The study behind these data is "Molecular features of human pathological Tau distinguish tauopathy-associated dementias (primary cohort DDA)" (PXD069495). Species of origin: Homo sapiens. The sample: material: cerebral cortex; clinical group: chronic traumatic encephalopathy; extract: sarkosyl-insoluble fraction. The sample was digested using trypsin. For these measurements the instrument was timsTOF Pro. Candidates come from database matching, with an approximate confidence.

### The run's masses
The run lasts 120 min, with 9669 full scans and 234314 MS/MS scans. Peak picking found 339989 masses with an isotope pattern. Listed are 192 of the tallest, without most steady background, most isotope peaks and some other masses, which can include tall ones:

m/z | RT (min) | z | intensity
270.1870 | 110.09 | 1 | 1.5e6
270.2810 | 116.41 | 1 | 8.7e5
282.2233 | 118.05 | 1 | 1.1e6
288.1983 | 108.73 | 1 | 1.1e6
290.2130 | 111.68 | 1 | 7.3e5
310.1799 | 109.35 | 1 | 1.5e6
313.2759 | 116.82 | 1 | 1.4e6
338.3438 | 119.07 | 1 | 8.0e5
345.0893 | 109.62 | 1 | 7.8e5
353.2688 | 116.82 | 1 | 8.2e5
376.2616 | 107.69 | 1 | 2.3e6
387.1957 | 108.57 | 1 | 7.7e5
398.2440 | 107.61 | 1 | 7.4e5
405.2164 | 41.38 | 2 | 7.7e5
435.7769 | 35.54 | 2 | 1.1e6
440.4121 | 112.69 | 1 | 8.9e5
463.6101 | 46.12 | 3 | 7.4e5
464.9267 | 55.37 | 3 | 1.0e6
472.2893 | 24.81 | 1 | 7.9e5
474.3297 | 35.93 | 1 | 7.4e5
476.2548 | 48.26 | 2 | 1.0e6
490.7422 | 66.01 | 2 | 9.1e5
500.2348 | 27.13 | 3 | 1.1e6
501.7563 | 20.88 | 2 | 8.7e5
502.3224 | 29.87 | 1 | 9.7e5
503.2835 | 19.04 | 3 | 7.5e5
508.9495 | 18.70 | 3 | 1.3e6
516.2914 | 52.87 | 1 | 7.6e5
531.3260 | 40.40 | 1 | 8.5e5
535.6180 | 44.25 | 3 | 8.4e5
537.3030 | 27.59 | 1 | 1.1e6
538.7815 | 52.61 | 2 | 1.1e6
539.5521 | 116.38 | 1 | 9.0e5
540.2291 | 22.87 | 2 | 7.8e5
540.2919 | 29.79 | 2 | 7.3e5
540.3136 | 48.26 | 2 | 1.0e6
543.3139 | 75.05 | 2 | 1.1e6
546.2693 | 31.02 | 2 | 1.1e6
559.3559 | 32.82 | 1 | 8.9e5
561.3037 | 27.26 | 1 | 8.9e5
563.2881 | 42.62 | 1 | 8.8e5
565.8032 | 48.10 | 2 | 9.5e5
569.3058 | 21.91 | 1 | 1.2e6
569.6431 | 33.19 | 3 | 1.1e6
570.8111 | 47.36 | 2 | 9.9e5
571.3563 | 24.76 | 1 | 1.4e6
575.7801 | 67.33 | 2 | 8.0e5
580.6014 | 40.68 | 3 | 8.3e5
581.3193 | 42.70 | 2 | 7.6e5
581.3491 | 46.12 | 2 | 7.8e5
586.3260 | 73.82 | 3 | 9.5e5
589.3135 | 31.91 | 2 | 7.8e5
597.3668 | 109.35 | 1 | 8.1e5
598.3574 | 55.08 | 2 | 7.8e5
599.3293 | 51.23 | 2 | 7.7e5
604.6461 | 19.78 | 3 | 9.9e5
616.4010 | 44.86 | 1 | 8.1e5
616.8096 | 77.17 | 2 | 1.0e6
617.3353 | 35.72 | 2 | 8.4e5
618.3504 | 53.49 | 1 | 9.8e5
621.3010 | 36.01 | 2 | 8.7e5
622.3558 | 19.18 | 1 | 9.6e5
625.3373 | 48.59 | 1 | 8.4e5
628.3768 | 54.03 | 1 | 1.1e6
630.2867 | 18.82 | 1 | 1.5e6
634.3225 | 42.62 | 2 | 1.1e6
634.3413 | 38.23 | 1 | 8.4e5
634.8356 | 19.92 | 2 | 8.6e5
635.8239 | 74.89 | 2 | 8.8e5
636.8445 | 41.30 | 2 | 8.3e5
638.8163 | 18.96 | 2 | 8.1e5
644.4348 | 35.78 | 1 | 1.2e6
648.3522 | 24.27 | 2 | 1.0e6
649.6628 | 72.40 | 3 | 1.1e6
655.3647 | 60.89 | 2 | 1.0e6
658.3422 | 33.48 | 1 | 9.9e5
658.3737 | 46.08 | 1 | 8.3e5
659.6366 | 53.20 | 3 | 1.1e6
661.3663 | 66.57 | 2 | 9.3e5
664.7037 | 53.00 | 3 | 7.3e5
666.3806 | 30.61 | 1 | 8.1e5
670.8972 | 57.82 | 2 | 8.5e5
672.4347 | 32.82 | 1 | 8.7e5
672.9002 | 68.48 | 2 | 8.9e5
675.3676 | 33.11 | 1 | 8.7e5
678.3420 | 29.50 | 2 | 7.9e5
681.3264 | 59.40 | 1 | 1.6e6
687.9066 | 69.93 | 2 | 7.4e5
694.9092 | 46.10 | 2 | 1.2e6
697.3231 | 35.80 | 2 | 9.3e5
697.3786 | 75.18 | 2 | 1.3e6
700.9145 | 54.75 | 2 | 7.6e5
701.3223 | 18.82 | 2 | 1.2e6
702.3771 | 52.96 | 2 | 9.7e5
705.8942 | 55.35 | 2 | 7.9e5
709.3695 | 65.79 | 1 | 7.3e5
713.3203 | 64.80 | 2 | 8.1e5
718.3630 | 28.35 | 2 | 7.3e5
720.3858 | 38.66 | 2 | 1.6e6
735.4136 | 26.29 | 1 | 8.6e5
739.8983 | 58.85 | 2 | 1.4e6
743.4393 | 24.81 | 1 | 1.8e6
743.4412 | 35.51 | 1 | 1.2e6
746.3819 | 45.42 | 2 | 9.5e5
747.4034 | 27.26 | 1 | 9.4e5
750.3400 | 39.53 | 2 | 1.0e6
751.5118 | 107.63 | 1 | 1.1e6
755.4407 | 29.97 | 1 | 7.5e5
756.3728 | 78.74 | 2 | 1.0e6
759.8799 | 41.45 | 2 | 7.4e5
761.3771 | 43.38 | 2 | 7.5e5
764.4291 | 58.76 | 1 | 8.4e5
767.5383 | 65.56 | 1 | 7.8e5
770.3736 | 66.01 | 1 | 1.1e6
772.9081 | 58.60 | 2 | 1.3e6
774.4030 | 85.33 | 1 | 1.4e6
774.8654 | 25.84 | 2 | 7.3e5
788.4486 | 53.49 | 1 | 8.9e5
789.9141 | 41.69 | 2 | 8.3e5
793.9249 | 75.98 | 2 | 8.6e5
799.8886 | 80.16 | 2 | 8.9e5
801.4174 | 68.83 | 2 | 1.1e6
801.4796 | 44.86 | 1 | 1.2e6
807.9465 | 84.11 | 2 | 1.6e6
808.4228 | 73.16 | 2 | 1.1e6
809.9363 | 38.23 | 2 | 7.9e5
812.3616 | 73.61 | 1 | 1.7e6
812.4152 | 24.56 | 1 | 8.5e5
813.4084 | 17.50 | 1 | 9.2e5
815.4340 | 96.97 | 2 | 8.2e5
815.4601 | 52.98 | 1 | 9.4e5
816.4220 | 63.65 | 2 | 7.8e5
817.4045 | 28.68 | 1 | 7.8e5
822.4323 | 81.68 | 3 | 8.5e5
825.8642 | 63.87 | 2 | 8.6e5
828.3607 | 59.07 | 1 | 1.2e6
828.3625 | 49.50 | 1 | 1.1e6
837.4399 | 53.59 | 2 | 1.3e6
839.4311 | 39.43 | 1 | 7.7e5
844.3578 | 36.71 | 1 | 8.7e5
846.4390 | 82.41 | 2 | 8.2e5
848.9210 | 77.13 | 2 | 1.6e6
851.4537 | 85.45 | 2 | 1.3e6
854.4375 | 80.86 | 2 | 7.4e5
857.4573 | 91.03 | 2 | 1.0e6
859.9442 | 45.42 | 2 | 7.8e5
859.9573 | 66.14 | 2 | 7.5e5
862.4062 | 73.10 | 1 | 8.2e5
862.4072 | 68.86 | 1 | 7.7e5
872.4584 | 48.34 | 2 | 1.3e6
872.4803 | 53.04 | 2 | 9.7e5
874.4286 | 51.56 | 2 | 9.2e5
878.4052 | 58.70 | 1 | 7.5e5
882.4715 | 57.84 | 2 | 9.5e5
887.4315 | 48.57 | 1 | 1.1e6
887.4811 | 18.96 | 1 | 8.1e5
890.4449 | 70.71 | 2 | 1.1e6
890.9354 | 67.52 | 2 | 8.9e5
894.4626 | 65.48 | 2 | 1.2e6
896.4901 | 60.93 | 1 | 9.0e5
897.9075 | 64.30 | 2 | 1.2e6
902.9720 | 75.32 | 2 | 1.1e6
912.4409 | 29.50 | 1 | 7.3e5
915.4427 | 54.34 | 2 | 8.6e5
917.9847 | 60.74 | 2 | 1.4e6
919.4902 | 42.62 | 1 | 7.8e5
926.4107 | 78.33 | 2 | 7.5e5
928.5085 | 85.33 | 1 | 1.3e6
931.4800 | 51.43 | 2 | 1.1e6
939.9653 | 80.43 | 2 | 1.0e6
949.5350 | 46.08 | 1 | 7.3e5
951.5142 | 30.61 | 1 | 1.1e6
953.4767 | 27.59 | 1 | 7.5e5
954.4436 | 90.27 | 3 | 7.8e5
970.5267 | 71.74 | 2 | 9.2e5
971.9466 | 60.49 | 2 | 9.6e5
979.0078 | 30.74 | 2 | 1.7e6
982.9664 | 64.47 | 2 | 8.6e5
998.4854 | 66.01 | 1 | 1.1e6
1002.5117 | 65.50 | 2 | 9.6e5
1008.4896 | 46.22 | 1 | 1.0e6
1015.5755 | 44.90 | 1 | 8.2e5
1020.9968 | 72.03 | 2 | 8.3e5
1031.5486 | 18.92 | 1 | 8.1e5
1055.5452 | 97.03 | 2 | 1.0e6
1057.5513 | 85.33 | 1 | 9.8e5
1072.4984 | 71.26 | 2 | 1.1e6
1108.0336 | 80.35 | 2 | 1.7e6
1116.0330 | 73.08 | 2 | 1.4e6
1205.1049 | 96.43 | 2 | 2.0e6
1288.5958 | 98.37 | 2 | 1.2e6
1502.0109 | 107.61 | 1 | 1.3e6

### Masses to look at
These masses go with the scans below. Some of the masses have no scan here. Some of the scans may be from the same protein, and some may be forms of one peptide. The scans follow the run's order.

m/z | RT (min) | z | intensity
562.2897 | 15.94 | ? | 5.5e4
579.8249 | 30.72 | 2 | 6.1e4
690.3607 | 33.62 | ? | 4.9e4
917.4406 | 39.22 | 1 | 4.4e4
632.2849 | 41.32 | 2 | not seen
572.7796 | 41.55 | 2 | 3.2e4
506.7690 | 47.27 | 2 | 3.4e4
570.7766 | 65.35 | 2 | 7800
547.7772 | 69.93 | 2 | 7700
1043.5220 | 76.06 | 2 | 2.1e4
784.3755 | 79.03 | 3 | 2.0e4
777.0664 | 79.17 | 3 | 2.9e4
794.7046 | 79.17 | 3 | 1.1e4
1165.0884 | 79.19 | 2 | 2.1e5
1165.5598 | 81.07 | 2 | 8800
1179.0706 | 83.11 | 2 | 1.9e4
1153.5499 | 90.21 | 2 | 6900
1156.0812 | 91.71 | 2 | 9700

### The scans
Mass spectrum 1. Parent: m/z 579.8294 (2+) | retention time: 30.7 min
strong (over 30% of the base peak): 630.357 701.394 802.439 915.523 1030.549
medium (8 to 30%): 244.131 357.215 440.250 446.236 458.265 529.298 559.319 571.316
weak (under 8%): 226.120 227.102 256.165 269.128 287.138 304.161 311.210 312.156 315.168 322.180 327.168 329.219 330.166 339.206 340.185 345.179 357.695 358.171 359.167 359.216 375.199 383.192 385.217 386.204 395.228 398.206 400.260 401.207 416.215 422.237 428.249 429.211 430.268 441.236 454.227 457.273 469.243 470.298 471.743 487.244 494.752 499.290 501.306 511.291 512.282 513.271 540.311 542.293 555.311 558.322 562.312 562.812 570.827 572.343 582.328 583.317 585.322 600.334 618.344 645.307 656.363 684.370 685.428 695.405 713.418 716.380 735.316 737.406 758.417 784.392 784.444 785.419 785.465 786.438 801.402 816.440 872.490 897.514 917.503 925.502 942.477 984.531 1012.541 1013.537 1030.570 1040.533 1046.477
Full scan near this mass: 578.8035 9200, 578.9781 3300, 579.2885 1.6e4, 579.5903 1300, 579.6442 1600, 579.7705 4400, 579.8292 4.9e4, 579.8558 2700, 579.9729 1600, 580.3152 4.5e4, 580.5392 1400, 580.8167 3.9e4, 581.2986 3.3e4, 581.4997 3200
Assigned peaks:
m/z 304.161: y2
m/z 375.199: y3
m/z 446.236: y4
m/z 559.319: y5
m/z 630.357: y6
m/z 701.394: y7
m/z 802.439: y8
m/z 915.523: y9
m/z 1030.549: y10
m/z 244.131: b2
m/z 357.215: b3
m/z 458.265: b4
m/z 529.298: b5
m/z 600.334: b6
m/z 713.418: b7
m/z 428.249: b9^2+
m/z 984.531: b10
m/z 287.138: y2-NH3
m/z 358.171: y3-NH3
m/z 429.211: y4-NH3
m/z 542.293: y5-NH3
m/z 684.370: y7-NH3
m/z 785.419: y8-NH3
m/z 897.514: y9-H2O
m/z 1012.541: y10-H2O
m/z 1013.537: y10-NH3
m/z 226.120: b2-H2O
m/z 227.102: b2-NH3
m/z 339.206: b3-H2O
m/z 340.185: b3-NH3
m/z 440.250: b4-H2O
m/z 441.236: b4-NH3
m/z 511.291: b5-H2O
m/z 582.328: b6-H2O
m/z 695.405: b7-H2O
m/z 329.219: a3
m/z 430.268: a4
m/z 501.306: a5
m/z 572.343: a6
m/z 685.428: a7
m/z 570.827: prec-H2O^2+
m/z 571.316: prec-NH3^2+
m/z 256.165: internal-AAL
m/z 312.156: internal-DIT-H2O
m/z 330.166: internal-DIT
Proposed peptide: KDITAALAAER (prob. 99%)
Source protein: Dynamin-1 (DNM1, Q05193)

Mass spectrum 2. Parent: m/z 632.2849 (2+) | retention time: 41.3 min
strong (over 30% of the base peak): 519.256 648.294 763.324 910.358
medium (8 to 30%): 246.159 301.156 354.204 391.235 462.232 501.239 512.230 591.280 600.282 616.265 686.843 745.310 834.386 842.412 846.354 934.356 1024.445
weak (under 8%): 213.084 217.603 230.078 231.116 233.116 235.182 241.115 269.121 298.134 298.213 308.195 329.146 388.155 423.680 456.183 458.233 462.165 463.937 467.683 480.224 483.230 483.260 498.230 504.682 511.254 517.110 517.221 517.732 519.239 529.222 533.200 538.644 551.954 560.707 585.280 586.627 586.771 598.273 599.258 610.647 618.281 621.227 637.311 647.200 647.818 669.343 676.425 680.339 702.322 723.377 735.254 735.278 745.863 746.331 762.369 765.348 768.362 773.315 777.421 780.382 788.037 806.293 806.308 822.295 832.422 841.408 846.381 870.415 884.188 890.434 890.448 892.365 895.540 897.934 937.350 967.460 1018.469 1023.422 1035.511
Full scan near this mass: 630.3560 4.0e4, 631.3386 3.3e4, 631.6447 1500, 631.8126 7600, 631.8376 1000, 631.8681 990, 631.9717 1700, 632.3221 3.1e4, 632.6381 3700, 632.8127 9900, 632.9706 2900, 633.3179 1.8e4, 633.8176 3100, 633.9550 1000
Assigned peaks:
m/z 246.159: y2
m/z 462.232: y4
m/z 519.256: y5
m/z 648.294: y6
m/z 763.324: y7
m/z 501.239: b4
m/z 616.265: b5
m/z 745.310: b6
m/z 483.230: b4-H2O
Proposed peptide: (+27.99)-LDLMDEGTDAR (prob. 75%)
Source protein: Dynamin-1 (DNM1, Q05193) (or a close relative), if the peptide is right

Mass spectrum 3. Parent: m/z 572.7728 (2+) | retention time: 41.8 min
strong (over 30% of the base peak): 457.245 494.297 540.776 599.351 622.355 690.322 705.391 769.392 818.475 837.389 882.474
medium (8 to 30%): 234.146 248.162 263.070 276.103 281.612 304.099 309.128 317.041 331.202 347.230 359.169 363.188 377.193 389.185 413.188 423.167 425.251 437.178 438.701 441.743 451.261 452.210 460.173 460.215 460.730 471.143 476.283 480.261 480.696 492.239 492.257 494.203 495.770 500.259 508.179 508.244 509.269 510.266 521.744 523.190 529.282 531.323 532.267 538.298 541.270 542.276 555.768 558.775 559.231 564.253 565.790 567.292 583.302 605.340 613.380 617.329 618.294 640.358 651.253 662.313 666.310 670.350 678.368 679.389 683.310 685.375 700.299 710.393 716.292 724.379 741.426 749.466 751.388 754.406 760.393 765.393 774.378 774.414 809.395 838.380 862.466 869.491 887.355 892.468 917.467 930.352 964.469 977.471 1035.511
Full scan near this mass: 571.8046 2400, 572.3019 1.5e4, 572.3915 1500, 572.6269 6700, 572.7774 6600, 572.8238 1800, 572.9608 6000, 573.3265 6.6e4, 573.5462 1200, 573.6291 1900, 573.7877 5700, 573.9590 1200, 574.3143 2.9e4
Assigned peaks:
m/z 248.162: y2
m/z 347.230: y3
m/z 494.297: y4
m/z 622.355: y5
m/z 769.392: y6
m/z 882.474: y7
m/z 441.743: y7^2+
m/z 263.070: b2
m/z 523.190: b4
m/z 651.253: b5
m/z 476.283: y4-H2O
m/z 605.340: y5-NH3
m/z 705.391: y6-CH4SO
m/z 751.388: y6-H2O
m/z 818.475: y7-CH4SO
m/z 540.776: prec-CH4SO^2+
m/z 564.253: prec-NH3^2+
m/z 389.185: internal-LM(+15.99)Q
Proposed peptide: DM(+15.99)LM(+15.99)QFVTK (prob. 99%)
Source protein: Dynamin-1 (DNM1, Q05193)

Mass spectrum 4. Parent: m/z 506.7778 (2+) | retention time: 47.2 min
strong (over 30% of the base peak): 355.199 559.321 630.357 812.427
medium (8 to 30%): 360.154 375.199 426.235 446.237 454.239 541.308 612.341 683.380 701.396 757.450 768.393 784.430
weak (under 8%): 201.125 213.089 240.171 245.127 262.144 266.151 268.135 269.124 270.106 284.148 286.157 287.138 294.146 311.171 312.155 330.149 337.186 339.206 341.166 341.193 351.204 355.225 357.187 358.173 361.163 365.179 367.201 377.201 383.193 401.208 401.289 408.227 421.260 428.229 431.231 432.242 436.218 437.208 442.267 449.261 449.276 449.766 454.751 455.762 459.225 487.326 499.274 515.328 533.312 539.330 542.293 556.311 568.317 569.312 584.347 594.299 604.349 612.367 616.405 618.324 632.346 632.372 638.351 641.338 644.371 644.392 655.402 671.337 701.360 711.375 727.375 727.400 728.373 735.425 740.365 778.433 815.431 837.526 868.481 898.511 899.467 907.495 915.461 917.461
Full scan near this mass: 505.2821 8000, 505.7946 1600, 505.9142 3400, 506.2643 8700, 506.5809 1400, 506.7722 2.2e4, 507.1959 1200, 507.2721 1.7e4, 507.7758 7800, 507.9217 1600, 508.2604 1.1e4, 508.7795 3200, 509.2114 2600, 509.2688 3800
Compared with scan 1, the neutral mass is about 146.10 Da lighter. Shared peaks include that scan's y3, y4, y5, y6 and y7. Shifted by that mass: scan 1's b4 to 312.155 (b3 here), b5 to 383.193 (b4 here).
Assigned peaks:
m/z 375.199: y3
m/z 446.237: y4
m/z 559.321: y5
m/z 630.357: y6
m/z 701.396: y7
m/z 351.204: y7^2+
m/z 784.430: y8
m/z 449.261: y9^2+
m/z 312.155: b3
m/z 383.193: b4
m/z 638.351: b7
m/z 287.138: y2-NH3
m/z 357.187: y3-H2O
m/z 358.173: y3-NH3
m/z 428.229: y4-H2O
m/z 541.308: y5-H2O
m/z 542.293: y5-NH3
m/z 612.341: y6-H2O
m/z 683.380: y7-H2O
m/z 294.146: b3-H2O
m/z 365.179: b4-H2O
m/z 436.218: b5-H2O
m/z 201.125: a2
m/z 355.199: a4
m/z 339.206: internal-IT(-18.01)AA
Proposed peptide: DIT(-18.01)AALAAER (prob. 90%)
Source protein: Dynamin-1 (DNM1, Q05193)

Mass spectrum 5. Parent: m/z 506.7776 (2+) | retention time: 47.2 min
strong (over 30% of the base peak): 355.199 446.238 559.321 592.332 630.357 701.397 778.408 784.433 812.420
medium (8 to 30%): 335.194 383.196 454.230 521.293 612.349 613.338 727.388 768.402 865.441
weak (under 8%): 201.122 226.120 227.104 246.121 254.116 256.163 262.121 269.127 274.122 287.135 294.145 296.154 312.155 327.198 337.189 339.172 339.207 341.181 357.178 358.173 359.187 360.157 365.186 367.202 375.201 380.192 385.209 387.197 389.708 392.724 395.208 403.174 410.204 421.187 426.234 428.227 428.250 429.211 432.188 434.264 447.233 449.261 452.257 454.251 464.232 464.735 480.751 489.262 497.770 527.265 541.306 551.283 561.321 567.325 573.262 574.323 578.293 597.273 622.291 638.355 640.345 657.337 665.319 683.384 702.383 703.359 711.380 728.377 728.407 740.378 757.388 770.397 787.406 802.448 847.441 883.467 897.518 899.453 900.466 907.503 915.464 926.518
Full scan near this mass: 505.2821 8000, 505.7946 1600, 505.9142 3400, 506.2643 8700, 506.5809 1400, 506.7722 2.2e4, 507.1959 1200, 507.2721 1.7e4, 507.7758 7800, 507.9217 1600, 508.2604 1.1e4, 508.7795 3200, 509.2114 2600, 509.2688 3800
Same precursor as scan 4 and at about the same time. Recurring here: scan 4's b7, y3, y4, y5, y6, y7, y8 and y9^2+.
Assigned peaks:
m/z 375.201: y3
m/z 446.238: y4
m/z 559.321: y5
m/z 630.357: y6
m/z 701.397: y7
m/z 784.433: y8
m/z 392.724: y8^2+
m/z 897.518: y9
m/z 449.261: y9^2+
m/z 312.155: b3
m/z 383.196: b4
m/z 454.230: b5
m/z 567.325: b6
m/z 638.355: b7
m/z 287.135: y2-NH3
m/z 358.173: y3-NH3
m/z 428.227: y4-H2O
m/z 429.211: y4-NH3
m/z 541.306: y5-H2O
m/z 612.349: y6-H2O
m/z 613.338: y6-NH3
m/z 683.384: y7-H2O
m/z 294.145: b3-H2O
m/z 365.186: b4-H2O
m/z 201.122: a2
m/z 355.199: a4
m/z 426.234: a5
m/z 497.770: prec-H2O^2+
m/z 226.120: internal-T(-18.01)AA
m/z 385.209: internal-LAAE
Proposed peptide: DIT(-18.01)AALAAER (prob. 90%)
Source protein: Dynamin-1 (DNM1, Q05193)

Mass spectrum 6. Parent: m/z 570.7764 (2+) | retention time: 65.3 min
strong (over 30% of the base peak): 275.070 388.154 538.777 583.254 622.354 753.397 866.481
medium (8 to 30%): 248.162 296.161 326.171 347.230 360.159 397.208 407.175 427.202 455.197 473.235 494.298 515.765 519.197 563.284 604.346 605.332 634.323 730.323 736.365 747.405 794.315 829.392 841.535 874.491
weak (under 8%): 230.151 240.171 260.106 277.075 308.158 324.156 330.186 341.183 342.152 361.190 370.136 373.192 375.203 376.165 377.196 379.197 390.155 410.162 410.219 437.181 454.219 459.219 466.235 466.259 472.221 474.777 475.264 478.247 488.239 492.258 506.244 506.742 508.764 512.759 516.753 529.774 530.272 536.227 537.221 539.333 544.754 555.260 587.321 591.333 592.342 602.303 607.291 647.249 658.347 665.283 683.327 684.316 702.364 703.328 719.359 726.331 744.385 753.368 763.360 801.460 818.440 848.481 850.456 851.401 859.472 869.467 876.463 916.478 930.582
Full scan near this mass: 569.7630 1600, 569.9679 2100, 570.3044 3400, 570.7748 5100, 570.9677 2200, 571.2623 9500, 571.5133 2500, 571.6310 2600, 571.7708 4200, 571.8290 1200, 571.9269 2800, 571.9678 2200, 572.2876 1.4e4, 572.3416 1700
Compared with scan 3, the neutral mass is about 3.99 Da lighter. The peaks in common include scan 3's y2, y3, y4 and y5. Moved by the same mass: scan 3's b4 to 519.197, b5 to 647.249.
Assigned peaks:
m/z 248.162: y2
m/z 347.230: y3
m/z 494.298: y4
m/z 622.354: y5
m/z 753.397: y6
m/z 377.196: y6^2+
m/z 866.481: y7
m/z 275.070: b2
m/z 388.154: b3
m/z 519.197: b4
m/z 647.249: b5
m/z 794.315: b6
m/z 230.151: y2-H2O
m/z 604.346: y5-H2O
m/z 605.332: y5-NH3
m/z 736.365: y6-NH3
m/z 848.481: y7-H2O
m/z 370.136: b3-H2O
m/z 360.159: a3
m/z 260.106: internal-MQ
m/z 373.192: internal-LMQ
m/z 375.203: internal-QFV
m/z 407.175: internal-MQF
m/z 506.244: internal-MQFV
Proposed peptide: (+27.99)-DMLMQFVTK (prob. 90%)
Source protein: Dynamin-1 (DNM1, Q05193)

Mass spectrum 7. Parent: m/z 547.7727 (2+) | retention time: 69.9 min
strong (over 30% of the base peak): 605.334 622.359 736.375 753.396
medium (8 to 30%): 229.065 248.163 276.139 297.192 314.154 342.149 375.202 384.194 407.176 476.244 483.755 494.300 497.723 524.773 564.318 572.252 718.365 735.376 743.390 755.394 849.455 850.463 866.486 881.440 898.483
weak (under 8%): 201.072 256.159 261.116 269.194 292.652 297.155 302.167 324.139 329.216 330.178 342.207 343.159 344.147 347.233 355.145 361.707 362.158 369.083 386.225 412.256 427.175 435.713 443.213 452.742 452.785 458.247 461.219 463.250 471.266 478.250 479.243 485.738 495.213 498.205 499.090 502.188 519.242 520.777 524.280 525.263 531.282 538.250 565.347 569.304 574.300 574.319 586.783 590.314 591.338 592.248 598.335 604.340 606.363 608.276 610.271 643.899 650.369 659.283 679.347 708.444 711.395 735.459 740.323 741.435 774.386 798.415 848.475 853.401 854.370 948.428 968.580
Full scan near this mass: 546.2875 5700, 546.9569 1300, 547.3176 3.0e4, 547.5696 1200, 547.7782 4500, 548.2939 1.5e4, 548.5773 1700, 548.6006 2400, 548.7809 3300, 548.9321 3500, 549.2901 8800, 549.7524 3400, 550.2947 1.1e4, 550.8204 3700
Against scan 6, the neutral mass is about 46.01 Da lighter. The peaks in common include scan 6's y2, y3, y4, y5, y6 and y7. Moved by the same mass: scan 6's b2 to 229.065, b3 to 342.149.
Assigned peaks:
m/z 248.163: y2
m/z 347.233: y3
m/z 494.300: y4
m/z 622.359: y5
m/z 753.396: y6
m/z 866.486: y7
m/z 229.065: b2
m/z 342.149: b3
m/z 948.428: b8
m/z 329.216: y3-H2O
m/z 604.340: y5-H2O
m/z 605.334: y5-NH3
m/z 735.376: y6-H2O
m/z 736.375: y6-NH3
m/z 848.475: y7-H2O
m/z 849.455: y7-NH3
m/z 324.139: b3-H2O
m/z 201.072: a2
m/z 314.154: a3
m/z 375.202: internal-QFV
m/z 407.176: internal-MQF
Proposed peptide: D(-18.01)MLMQFVTK (prob. 90%)
Source protein: Dynamin-1 (DNM1, Q05193)

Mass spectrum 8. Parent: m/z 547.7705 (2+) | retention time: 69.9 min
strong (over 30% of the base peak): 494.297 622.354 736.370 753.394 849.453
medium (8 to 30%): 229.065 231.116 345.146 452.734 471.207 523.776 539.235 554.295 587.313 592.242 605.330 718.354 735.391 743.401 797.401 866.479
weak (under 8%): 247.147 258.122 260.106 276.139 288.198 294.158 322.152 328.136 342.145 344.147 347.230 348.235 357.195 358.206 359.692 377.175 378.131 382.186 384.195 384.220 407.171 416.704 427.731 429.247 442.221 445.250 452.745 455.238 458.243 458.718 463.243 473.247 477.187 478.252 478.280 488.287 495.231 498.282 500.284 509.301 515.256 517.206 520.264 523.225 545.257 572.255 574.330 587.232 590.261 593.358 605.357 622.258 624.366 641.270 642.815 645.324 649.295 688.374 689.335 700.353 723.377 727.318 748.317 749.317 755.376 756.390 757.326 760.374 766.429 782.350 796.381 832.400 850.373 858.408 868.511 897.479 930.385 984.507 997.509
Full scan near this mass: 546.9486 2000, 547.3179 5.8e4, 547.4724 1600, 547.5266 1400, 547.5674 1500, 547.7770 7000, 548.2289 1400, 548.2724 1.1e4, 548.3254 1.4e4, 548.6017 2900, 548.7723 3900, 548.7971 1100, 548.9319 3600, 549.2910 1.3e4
The same precursor as scan 7 and at about the same time. Shared peaks include that scan's b2, b3, y3, y4, y5, y6 and y7.
Assigned peaks:
m/z 347.230: y3
m/z 494.297: y4
m/z 622.354: y5
m/z 753.394: y6
m/z 866.479: y7
m/z 997.509: y8
m/z 229.065: b2
m/z 342.145: b3
m/z 748.317: b6
m/z 605.330: y5-NH3
m/z 735.391: y6-H2O
m/z 736.370: y6-NH3
m/z 849.453: y7-NH3
m/z 260.106: internal-MQ
m/z 407.171: internal-MQF
Proposed peptide: D(-18.01)MLMQFVTK (prob. 90%)
Source protein: Dynamin-1 (DNM1, Q05193)

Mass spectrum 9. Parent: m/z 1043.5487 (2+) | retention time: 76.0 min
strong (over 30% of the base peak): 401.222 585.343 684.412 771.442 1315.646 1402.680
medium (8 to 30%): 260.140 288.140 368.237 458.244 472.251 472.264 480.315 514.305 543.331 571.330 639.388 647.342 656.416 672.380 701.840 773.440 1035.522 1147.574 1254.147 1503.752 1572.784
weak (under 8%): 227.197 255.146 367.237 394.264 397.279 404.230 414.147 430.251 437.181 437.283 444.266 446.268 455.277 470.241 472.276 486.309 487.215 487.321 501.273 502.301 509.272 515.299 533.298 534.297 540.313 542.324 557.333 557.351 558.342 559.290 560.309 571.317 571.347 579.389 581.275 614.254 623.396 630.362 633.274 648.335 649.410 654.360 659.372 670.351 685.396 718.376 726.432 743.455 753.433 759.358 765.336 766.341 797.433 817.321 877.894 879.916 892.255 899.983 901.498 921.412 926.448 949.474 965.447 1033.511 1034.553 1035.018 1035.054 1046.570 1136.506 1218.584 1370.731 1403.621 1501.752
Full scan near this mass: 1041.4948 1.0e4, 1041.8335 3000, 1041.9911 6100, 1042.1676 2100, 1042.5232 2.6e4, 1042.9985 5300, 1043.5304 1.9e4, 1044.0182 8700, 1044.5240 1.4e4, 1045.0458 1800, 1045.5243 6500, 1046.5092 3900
Assigned peaks:
m/z 446.268: y4
m/z 533.298: y5
m/z 647.342: y6
m/z 718.376: y7
m/z 1033.511: y10
m/z 1147.574: y11
m/z 1218.584: y12
m/z 1315.646: y13
m/z 1402.680: y14
m/z 701.840: y14^2+
m/z 1501.752: y15
m/z 1572.784: y16
m/z 899.983: y18^2+
m/z 288.140: b2
m/z 401.222: b3
m/z 514.305: b4
m/z 585.343: b5
m/z 684.412: b6
m/z 771.442: b7
m/z 753.433: b7-H2O
m/z 260.140: a2
m/z 486.309: a4
m/z 557.351: a5
m/z 656.416: a6
m/z 1034.553: prec-H2O^2+
m/z 1035.018: prec-NH3^2+
m/z 397.279: internal-ILAV
m/z 1035.054: prec-H2O^2+ 13C
m/z 1035.522: prec-NH3^2+ 13C
Proposed peptide: C(+71.04)LILAVSPANSDLANSDALK (prob. 99%)
Source protein: Dynamin-1 (DNM1, Q05193)

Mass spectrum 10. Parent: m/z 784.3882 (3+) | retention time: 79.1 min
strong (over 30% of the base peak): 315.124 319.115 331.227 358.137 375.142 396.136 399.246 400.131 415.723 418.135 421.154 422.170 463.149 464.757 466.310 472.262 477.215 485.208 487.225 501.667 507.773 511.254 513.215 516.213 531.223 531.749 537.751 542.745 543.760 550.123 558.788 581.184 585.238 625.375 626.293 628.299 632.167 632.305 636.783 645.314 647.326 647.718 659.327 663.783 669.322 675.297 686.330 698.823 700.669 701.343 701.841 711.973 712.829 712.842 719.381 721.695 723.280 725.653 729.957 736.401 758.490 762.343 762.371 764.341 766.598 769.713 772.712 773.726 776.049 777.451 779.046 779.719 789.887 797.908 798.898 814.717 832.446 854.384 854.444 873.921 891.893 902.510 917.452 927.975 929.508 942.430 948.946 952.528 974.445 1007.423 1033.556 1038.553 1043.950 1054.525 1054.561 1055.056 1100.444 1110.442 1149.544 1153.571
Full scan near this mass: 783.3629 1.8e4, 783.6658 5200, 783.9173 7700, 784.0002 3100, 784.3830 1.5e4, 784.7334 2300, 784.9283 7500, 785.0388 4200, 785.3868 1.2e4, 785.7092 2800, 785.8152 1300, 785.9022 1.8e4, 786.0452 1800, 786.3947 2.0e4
Assigned peaks:
m/z 669.322: y6
m/z 712.829: y14^2+
m/z 762.371: y15^2+
m/z 854.444: y17^2+
m/z 1054.525: y20^2+
m/z 418.135: b3
m/z 531.223: b4
m/z 400.131: b3-H2O
m/z 513.215: b4-H2O
m/z 626.293: b5-H2O
Proposed peptide: ENC(+71.04)LILAVSPANSDLANSDALK and a sodium ion in place of a proton (+21.982 Da), position not fixed by the fragments (prob. 40%)
Source protein: Dynamin-1 (DNM1, Q05193), if the peptide is right

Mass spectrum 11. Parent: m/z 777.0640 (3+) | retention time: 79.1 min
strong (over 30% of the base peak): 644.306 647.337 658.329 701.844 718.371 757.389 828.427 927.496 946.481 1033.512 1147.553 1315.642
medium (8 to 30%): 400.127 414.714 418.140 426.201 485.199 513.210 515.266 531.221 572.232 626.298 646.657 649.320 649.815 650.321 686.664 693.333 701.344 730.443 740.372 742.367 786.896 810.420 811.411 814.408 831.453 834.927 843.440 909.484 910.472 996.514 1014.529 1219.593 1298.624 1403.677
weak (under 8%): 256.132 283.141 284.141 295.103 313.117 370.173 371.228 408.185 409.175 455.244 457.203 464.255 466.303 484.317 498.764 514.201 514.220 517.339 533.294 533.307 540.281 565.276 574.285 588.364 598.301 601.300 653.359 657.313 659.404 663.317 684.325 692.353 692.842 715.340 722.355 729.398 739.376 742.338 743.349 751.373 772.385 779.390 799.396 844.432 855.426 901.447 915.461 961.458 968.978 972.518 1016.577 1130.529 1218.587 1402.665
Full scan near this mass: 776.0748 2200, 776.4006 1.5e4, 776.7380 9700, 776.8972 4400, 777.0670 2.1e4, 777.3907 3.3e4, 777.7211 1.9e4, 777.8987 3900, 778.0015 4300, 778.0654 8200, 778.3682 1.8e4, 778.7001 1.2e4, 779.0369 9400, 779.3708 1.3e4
Compared with scan 9, the neutral mass is about 243.09 Da heavier. Recurring here: scan 9's y6, y7, y10, y11, y12, y13, y14 and y14^2+. Shifted by that mass: scan 9's b2 to 531.221 (b4 here), b3 to 644.306 (b5 here), b4 to 757.389 (b6 here), b5 to 828.427 (b7 here), b6 to 927.496 (b8 here).
Assigned peaks:
m/z 533.294: y5
m/z 647.337: y6
m/z 718.371: y7
m/z 831.453: y8
m/z 946.481: y9
m/z 1033.512: y10
m/z 1147.553: y11
m/z 574.285: y11^2+
m/z 1218.587: y12
m/z 1315.642: y13
m/z 658.329: y13^2+
m/z 1402.665: y14
m/z 701.844: y14^2+
m/z 751.373: y15^2+
m/z 786.896: y16^2+
m/z 843.440: y17^2+
m/z 418.140: b3
m/z 531.221: b4
m/z 644.306: b5
m/z 757.389: b6
m/z 828.427: b7
m/z 927.496: b8
m/z 1014.529: b9
m/z 701.344: y7-NH3
m/z 1130.529: y11-NH3
m/z 565.276: y11-H2O^2+
m/z 1298.624: y13-NH3
m/z 649.320: y13-H2O^2+
m/z 649.815: y13-NH3^2+
m/z 692.842: y14-H2O^2+
m/z 693.333: y14-NH3^2+
m/z 742.367: y15-H2O^2+
m/z 834.927: y17-NH3^2+
m/z 400.127: b3-H2O
m/z 513.210: b4-H2O
m/z 514.201: b4-NH3
m/z 626.298: b5-H2O
m/z 739.376: b6-H2O
m/z 740.372: b6-NH3
m/z 810.420: b7-H2O
m/z 811.411: b7-NH3
m/z 909.484: b8-H2O
m/z 910.472: b8-NH3
m/z 996.514: b9-H2O
m/z 729.398: a6
m/z 283.141: internal-PAN
m/z 370.173: internal-SPAN
m/z 371.228: internal-LAVS
m/z 485.199: internal-PANSD
m/z 515.266: internal-NC(+71.04)LI
m/z 650.321: y13-NH3^2+ 13C
m/z 1219.593: y12 13C
m/z 1403.677: y14 13C
Proposed peptide: ENC(+71.04)LILAVSPANSDLANSDALK (prob. 99%)
Source protein: Dynamin-1 (DNM1, Q05193)

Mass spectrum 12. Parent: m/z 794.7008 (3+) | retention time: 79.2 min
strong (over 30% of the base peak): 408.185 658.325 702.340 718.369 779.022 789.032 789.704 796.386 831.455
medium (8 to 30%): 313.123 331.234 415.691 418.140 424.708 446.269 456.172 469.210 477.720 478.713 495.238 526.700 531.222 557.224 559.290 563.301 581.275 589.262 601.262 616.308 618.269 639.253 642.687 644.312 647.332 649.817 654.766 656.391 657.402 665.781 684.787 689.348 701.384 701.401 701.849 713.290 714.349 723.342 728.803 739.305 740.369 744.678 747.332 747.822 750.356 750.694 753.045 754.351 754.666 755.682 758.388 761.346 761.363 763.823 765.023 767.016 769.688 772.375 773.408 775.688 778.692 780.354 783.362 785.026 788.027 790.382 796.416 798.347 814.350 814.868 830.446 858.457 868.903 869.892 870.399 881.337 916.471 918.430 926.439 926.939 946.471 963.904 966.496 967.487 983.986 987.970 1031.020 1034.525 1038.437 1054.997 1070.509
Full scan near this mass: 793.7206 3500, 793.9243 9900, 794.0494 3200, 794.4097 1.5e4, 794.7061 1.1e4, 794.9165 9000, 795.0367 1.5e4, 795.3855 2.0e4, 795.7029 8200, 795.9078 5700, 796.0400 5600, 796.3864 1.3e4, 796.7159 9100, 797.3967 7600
Assigned peaks: no assignments
Proposed peptide: no reliable match

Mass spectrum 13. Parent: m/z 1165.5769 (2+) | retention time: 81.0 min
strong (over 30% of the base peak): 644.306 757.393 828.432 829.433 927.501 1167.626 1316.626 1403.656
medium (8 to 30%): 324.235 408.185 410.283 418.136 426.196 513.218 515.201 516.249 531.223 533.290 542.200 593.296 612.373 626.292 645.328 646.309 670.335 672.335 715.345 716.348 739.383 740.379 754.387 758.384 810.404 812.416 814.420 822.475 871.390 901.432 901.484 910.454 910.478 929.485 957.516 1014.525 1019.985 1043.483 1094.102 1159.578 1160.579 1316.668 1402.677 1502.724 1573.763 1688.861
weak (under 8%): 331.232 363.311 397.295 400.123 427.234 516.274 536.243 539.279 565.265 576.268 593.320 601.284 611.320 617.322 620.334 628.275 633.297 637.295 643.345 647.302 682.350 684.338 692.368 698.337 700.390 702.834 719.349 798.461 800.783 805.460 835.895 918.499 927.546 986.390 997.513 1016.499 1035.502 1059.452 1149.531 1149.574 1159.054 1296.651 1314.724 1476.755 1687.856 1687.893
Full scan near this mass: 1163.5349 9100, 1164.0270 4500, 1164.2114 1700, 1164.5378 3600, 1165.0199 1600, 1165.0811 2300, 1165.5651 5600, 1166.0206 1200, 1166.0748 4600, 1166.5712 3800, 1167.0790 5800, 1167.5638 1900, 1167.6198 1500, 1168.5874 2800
Against scan 11, this peptide measures about 0.97 Da heavier. Recurring here: scan 11's b3, b4, b5, b6, b7, b8, b9 and y5. Moved by the same mass: that scan's y7 to 719.349, y13 to 1316.626, y14 to 1403.656.
Assigned peaks:
m/z 331.232: y3
m/z 533.290: y5
m/z 719.349: y7
m/z 1316.626: y13
m/z 1403.656: y14
m/z 1502.724: y15
m/z 1573.763: y16
m/z 418.136: b3
m/z 531.223: b4
m/z 644.306: b5
m/z 757.393: b6
m/z 828.432: b7
m/z 927.501: b8
m/z 1014.525: b9
m/z 1296.651: b12
m/z 814.420: y8-H2O
m/z 601.284: y12-H2O^2+
m/z 400.123: b3-H2O
m/z 626.292: b5-H2O
m/z 739.383: b6-H2O
Proposed peptide: ENC(+71.04)LILAVSPANSDLAN(+0.98)SDALK (prob. 95%)
Source protein: Dynamin-1 (DNM1, Q05193)

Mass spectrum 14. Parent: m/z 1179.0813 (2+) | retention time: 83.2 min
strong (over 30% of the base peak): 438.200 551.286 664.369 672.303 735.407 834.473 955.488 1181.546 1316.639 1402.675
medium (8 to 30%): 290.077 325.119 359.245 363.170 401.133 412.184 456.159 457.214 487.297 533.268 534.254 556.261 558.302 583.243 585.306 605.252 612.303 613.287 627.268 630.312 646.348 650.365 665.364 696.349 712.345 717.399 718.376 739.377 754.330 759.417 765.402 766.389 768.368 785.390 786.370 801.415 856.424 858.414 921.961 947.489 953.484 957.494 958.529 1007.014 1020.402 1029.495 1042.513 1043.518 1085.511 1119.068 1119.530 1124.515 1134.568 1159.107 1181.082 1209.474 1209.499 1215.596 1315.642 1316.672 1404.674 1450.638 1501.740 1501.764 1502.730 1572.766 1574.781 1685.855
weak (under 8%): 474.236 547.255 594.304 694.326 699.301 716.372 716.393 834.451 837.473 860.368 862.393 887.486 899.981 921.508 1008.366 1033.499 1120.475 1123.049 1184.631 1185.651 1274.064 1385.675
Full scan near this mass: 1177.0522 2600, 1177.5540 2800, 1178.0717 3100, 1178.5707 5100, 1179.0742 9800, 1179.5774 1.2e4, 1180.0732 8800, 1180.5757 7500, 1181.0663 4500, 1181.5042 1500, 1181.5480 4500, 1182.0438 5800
Assigned peaks:
m/z 718.376: y7
m/z 1033.499: y10
m/z 1315.642: y13
m/z 1402.675: y14
m/z 1501.740: y15
m/z 1572.766: y16
m/z 1685.855: y17
m/z 899.981: y18^2+
m/z 672.303: b5
m/z 785.390: b6
m/z 856.424: b7
m/z 955.488: b8
m/z 1042.513: b9
m/z 630.312: y6-NH3
m/z 1385.675: y14-NH3
m/z 768.368: b6-NH3
m/z 1043.518: b9 13C
m/z 1502.730: y15 13C
Proposed peptide: (+27.99)-ENC(+71.04)LILAVSPANSDLANSDALK (prob. 40%)
Source protein: Dynamin-1 (DNM1, Q05193), if the peptide is right

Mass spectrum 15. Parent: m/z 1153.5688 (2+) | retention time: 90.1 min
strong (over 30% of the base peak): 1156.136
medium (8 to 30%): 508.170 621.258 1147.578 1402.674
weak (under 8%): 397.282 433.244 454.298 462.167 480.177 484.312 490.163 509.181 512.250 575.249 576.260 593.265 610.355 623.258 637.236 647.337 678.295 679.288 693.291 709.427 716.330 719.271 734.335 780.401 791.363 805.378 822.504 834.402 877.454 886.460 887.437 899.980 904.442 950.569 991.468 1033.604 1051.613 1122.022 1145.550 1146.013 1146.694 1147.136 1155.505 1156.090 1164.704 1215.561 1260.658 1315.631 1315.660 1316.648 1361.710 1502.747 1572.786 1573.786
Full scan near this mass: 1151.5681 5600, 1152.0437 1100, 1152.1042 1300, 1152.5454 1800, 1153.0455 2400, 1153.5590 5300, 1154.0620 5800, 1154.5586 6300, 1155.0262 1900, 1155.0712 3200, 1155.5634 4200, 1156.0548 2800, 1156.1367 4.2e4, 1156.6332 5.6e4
Assigned peaks:
m/z 647.337: y6
m/z 1147.578: y11
m/z 1315.660: y13
m/z 1402.674: y14
m/z 1572.786: y16
m/z 899.980: y18^2+
m/z 508.170: b4
m/z 621.258: b5
m/z 734.335: b6
m/z 805.378: b7
m/z 904.442: b8
m/z 991.468: b9
m/z 490.163: b4-H2O
m/z 716.330: b6-H2O
m/z 480.177: a4
m/z 397.282: internal-ILAV
m/z 1573.786: y16 13C
Proposed peptide: ENC(+47.98)LILAVSPANSDLANSDALK (prob. 35%)
Source protein: Dynamin-1 (DNM1, Q05193), if the peptide is right

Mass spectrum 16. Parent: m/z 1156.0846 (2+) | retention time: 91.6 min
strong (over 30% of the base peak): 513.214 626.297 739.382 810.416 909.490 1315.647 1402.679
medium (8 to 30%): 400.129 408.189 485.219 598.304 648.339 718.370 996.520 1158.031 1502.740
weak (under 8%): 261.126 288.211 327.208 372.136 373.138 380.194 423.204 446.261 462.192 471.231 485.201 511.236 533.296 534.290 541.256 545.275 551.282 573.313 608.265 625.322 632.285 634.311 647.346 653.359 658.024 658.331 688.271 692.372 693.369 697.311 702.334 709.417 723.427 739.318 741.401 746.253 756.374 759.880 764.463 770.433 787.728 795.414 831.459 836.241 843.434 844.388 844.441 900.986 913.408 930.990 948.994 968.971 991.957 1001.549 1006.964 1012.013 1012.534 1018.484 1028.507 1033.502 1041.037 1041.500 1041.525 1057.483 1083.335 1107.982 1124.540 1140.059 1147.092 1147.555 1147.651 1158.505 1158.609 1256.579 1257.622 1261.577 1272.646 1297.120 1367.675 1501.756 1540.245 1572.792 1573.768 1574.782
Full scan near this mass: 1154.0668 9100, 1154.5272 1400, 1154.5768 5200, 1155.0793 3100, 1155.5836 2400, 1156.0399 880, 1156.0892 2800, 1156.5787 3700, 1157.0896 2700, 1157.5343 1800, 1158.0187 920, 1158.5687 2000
Relative to scan 11, the neutral mass is about 18.02 Da lighter. Shared peaks include scan 11's y7, y8, y10, y11, y13, y13^2+, y14 and y17^2+. Shifted by that mass: scan 11's b3 to 400.129, b4 to 513.214, b5 to 626.297, b6 to 739.382, b7 to 810.416.
Assigned peaks:
m/z 446.261: y4
m/z 533.296: y5
m/z 647.346: y6
m/z 718.370: y7
m/z 831.459: y8
m/z 1033.502: y10
m/z 1147.555: y11
m/z 1315.647: y13
m/z 658.331: y13^2+
m/z 1402.679: y14
m/z 1501.756: y15
m/z 1572.792: y16
m/z 843.434: y17^2+
m/z 400.129: b3
m/z 513.214: b4
m/z 626.297: b5
m/z 739.382: b6
m/z 810.416: b7
m/z 909.490: b8
m/z 996.520: b9
m/z 372.136: a3
m/z 485.219: a4
m/z 598.304: a5
m/z 1147.092: prec-H2O^2+
m/z 485.201: internal-PANSD
Proposed peptide: (-18.01)-ENC(+71.04)LILAVSPANSDLANSDALK (prob. 75%)
Source protein: Dynamin-1 (DNM1, Q05193), if the peptide is right

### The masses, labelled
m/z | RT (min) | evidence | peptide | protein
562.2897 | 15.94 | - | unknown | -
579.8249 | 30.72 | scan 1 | KDITAALAAER | DNM1
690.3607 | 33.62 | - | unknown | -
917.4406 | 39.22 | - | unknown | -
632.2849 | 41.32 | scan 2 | (+27.99)-LDLMDEGTDAR (uncertain) | DNM1 (or a close relative), if the peptide is right
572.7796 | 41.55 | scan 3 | DM(+15.99)LM(+15.99)QFVTK | DNM1
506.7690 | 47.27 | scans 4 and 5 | DIT(-18.01)AALAAER | DNM1
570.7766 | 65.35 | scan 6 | (+27.99)-DMLMQFVTK | DNM1
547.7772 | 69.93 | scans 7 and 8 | D(-18.01)MLMQFVTK | DNM1
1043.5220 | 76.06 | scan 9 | C(+71.04)LILAVSPANSDLANSDALK | DNM1
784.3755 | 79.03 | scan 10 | ENC(+71.04)LILAVSPANSDLANSDALK with a sodium ion in place of a proton (+21.982 Da) (unlocalised) (only a guess) | DNM1, if the peptide is right
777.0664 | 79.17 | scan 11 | ENC(+71.04)LILAVSPANSDLANSDALK | DNM1
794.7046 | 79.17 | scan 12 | unknown | -
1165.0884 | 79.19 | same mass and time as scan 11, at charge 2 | ENC(+71.04)LILAVSPANSDLANSDALK | DNM1
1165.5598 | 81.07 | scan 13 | ENC(+71.04)LILAVSPANSDLAN(+0.98)SDALK | DNM1
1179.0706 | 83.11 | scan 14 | (+27.99)-ENC(+71.04)LILAVSPANSDLANSDALK (only a guess) | DNM1, if the peptide is right
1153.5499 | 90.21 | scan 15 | ENC(+47.98)LILAVSPANSDLANSDALK (only a guess) | DNM1, if the peptide is right
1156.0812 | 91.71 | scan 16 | (-18.01)-ENC(+71.04)LILAVSPANSDLANSDALK (uncertain) | DNM1, if the peptide is right

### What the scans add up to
- Scans 1, 3, 4, 5, 6, 7, 8, 9, 11 and 13: 5 peptides of Dynamin-1 (DNM1, Q05193). These scans cover residues 158-188 and 246-256 of its 864 residues. Scans 2, 10, 14, 15 and 16 may belong here too.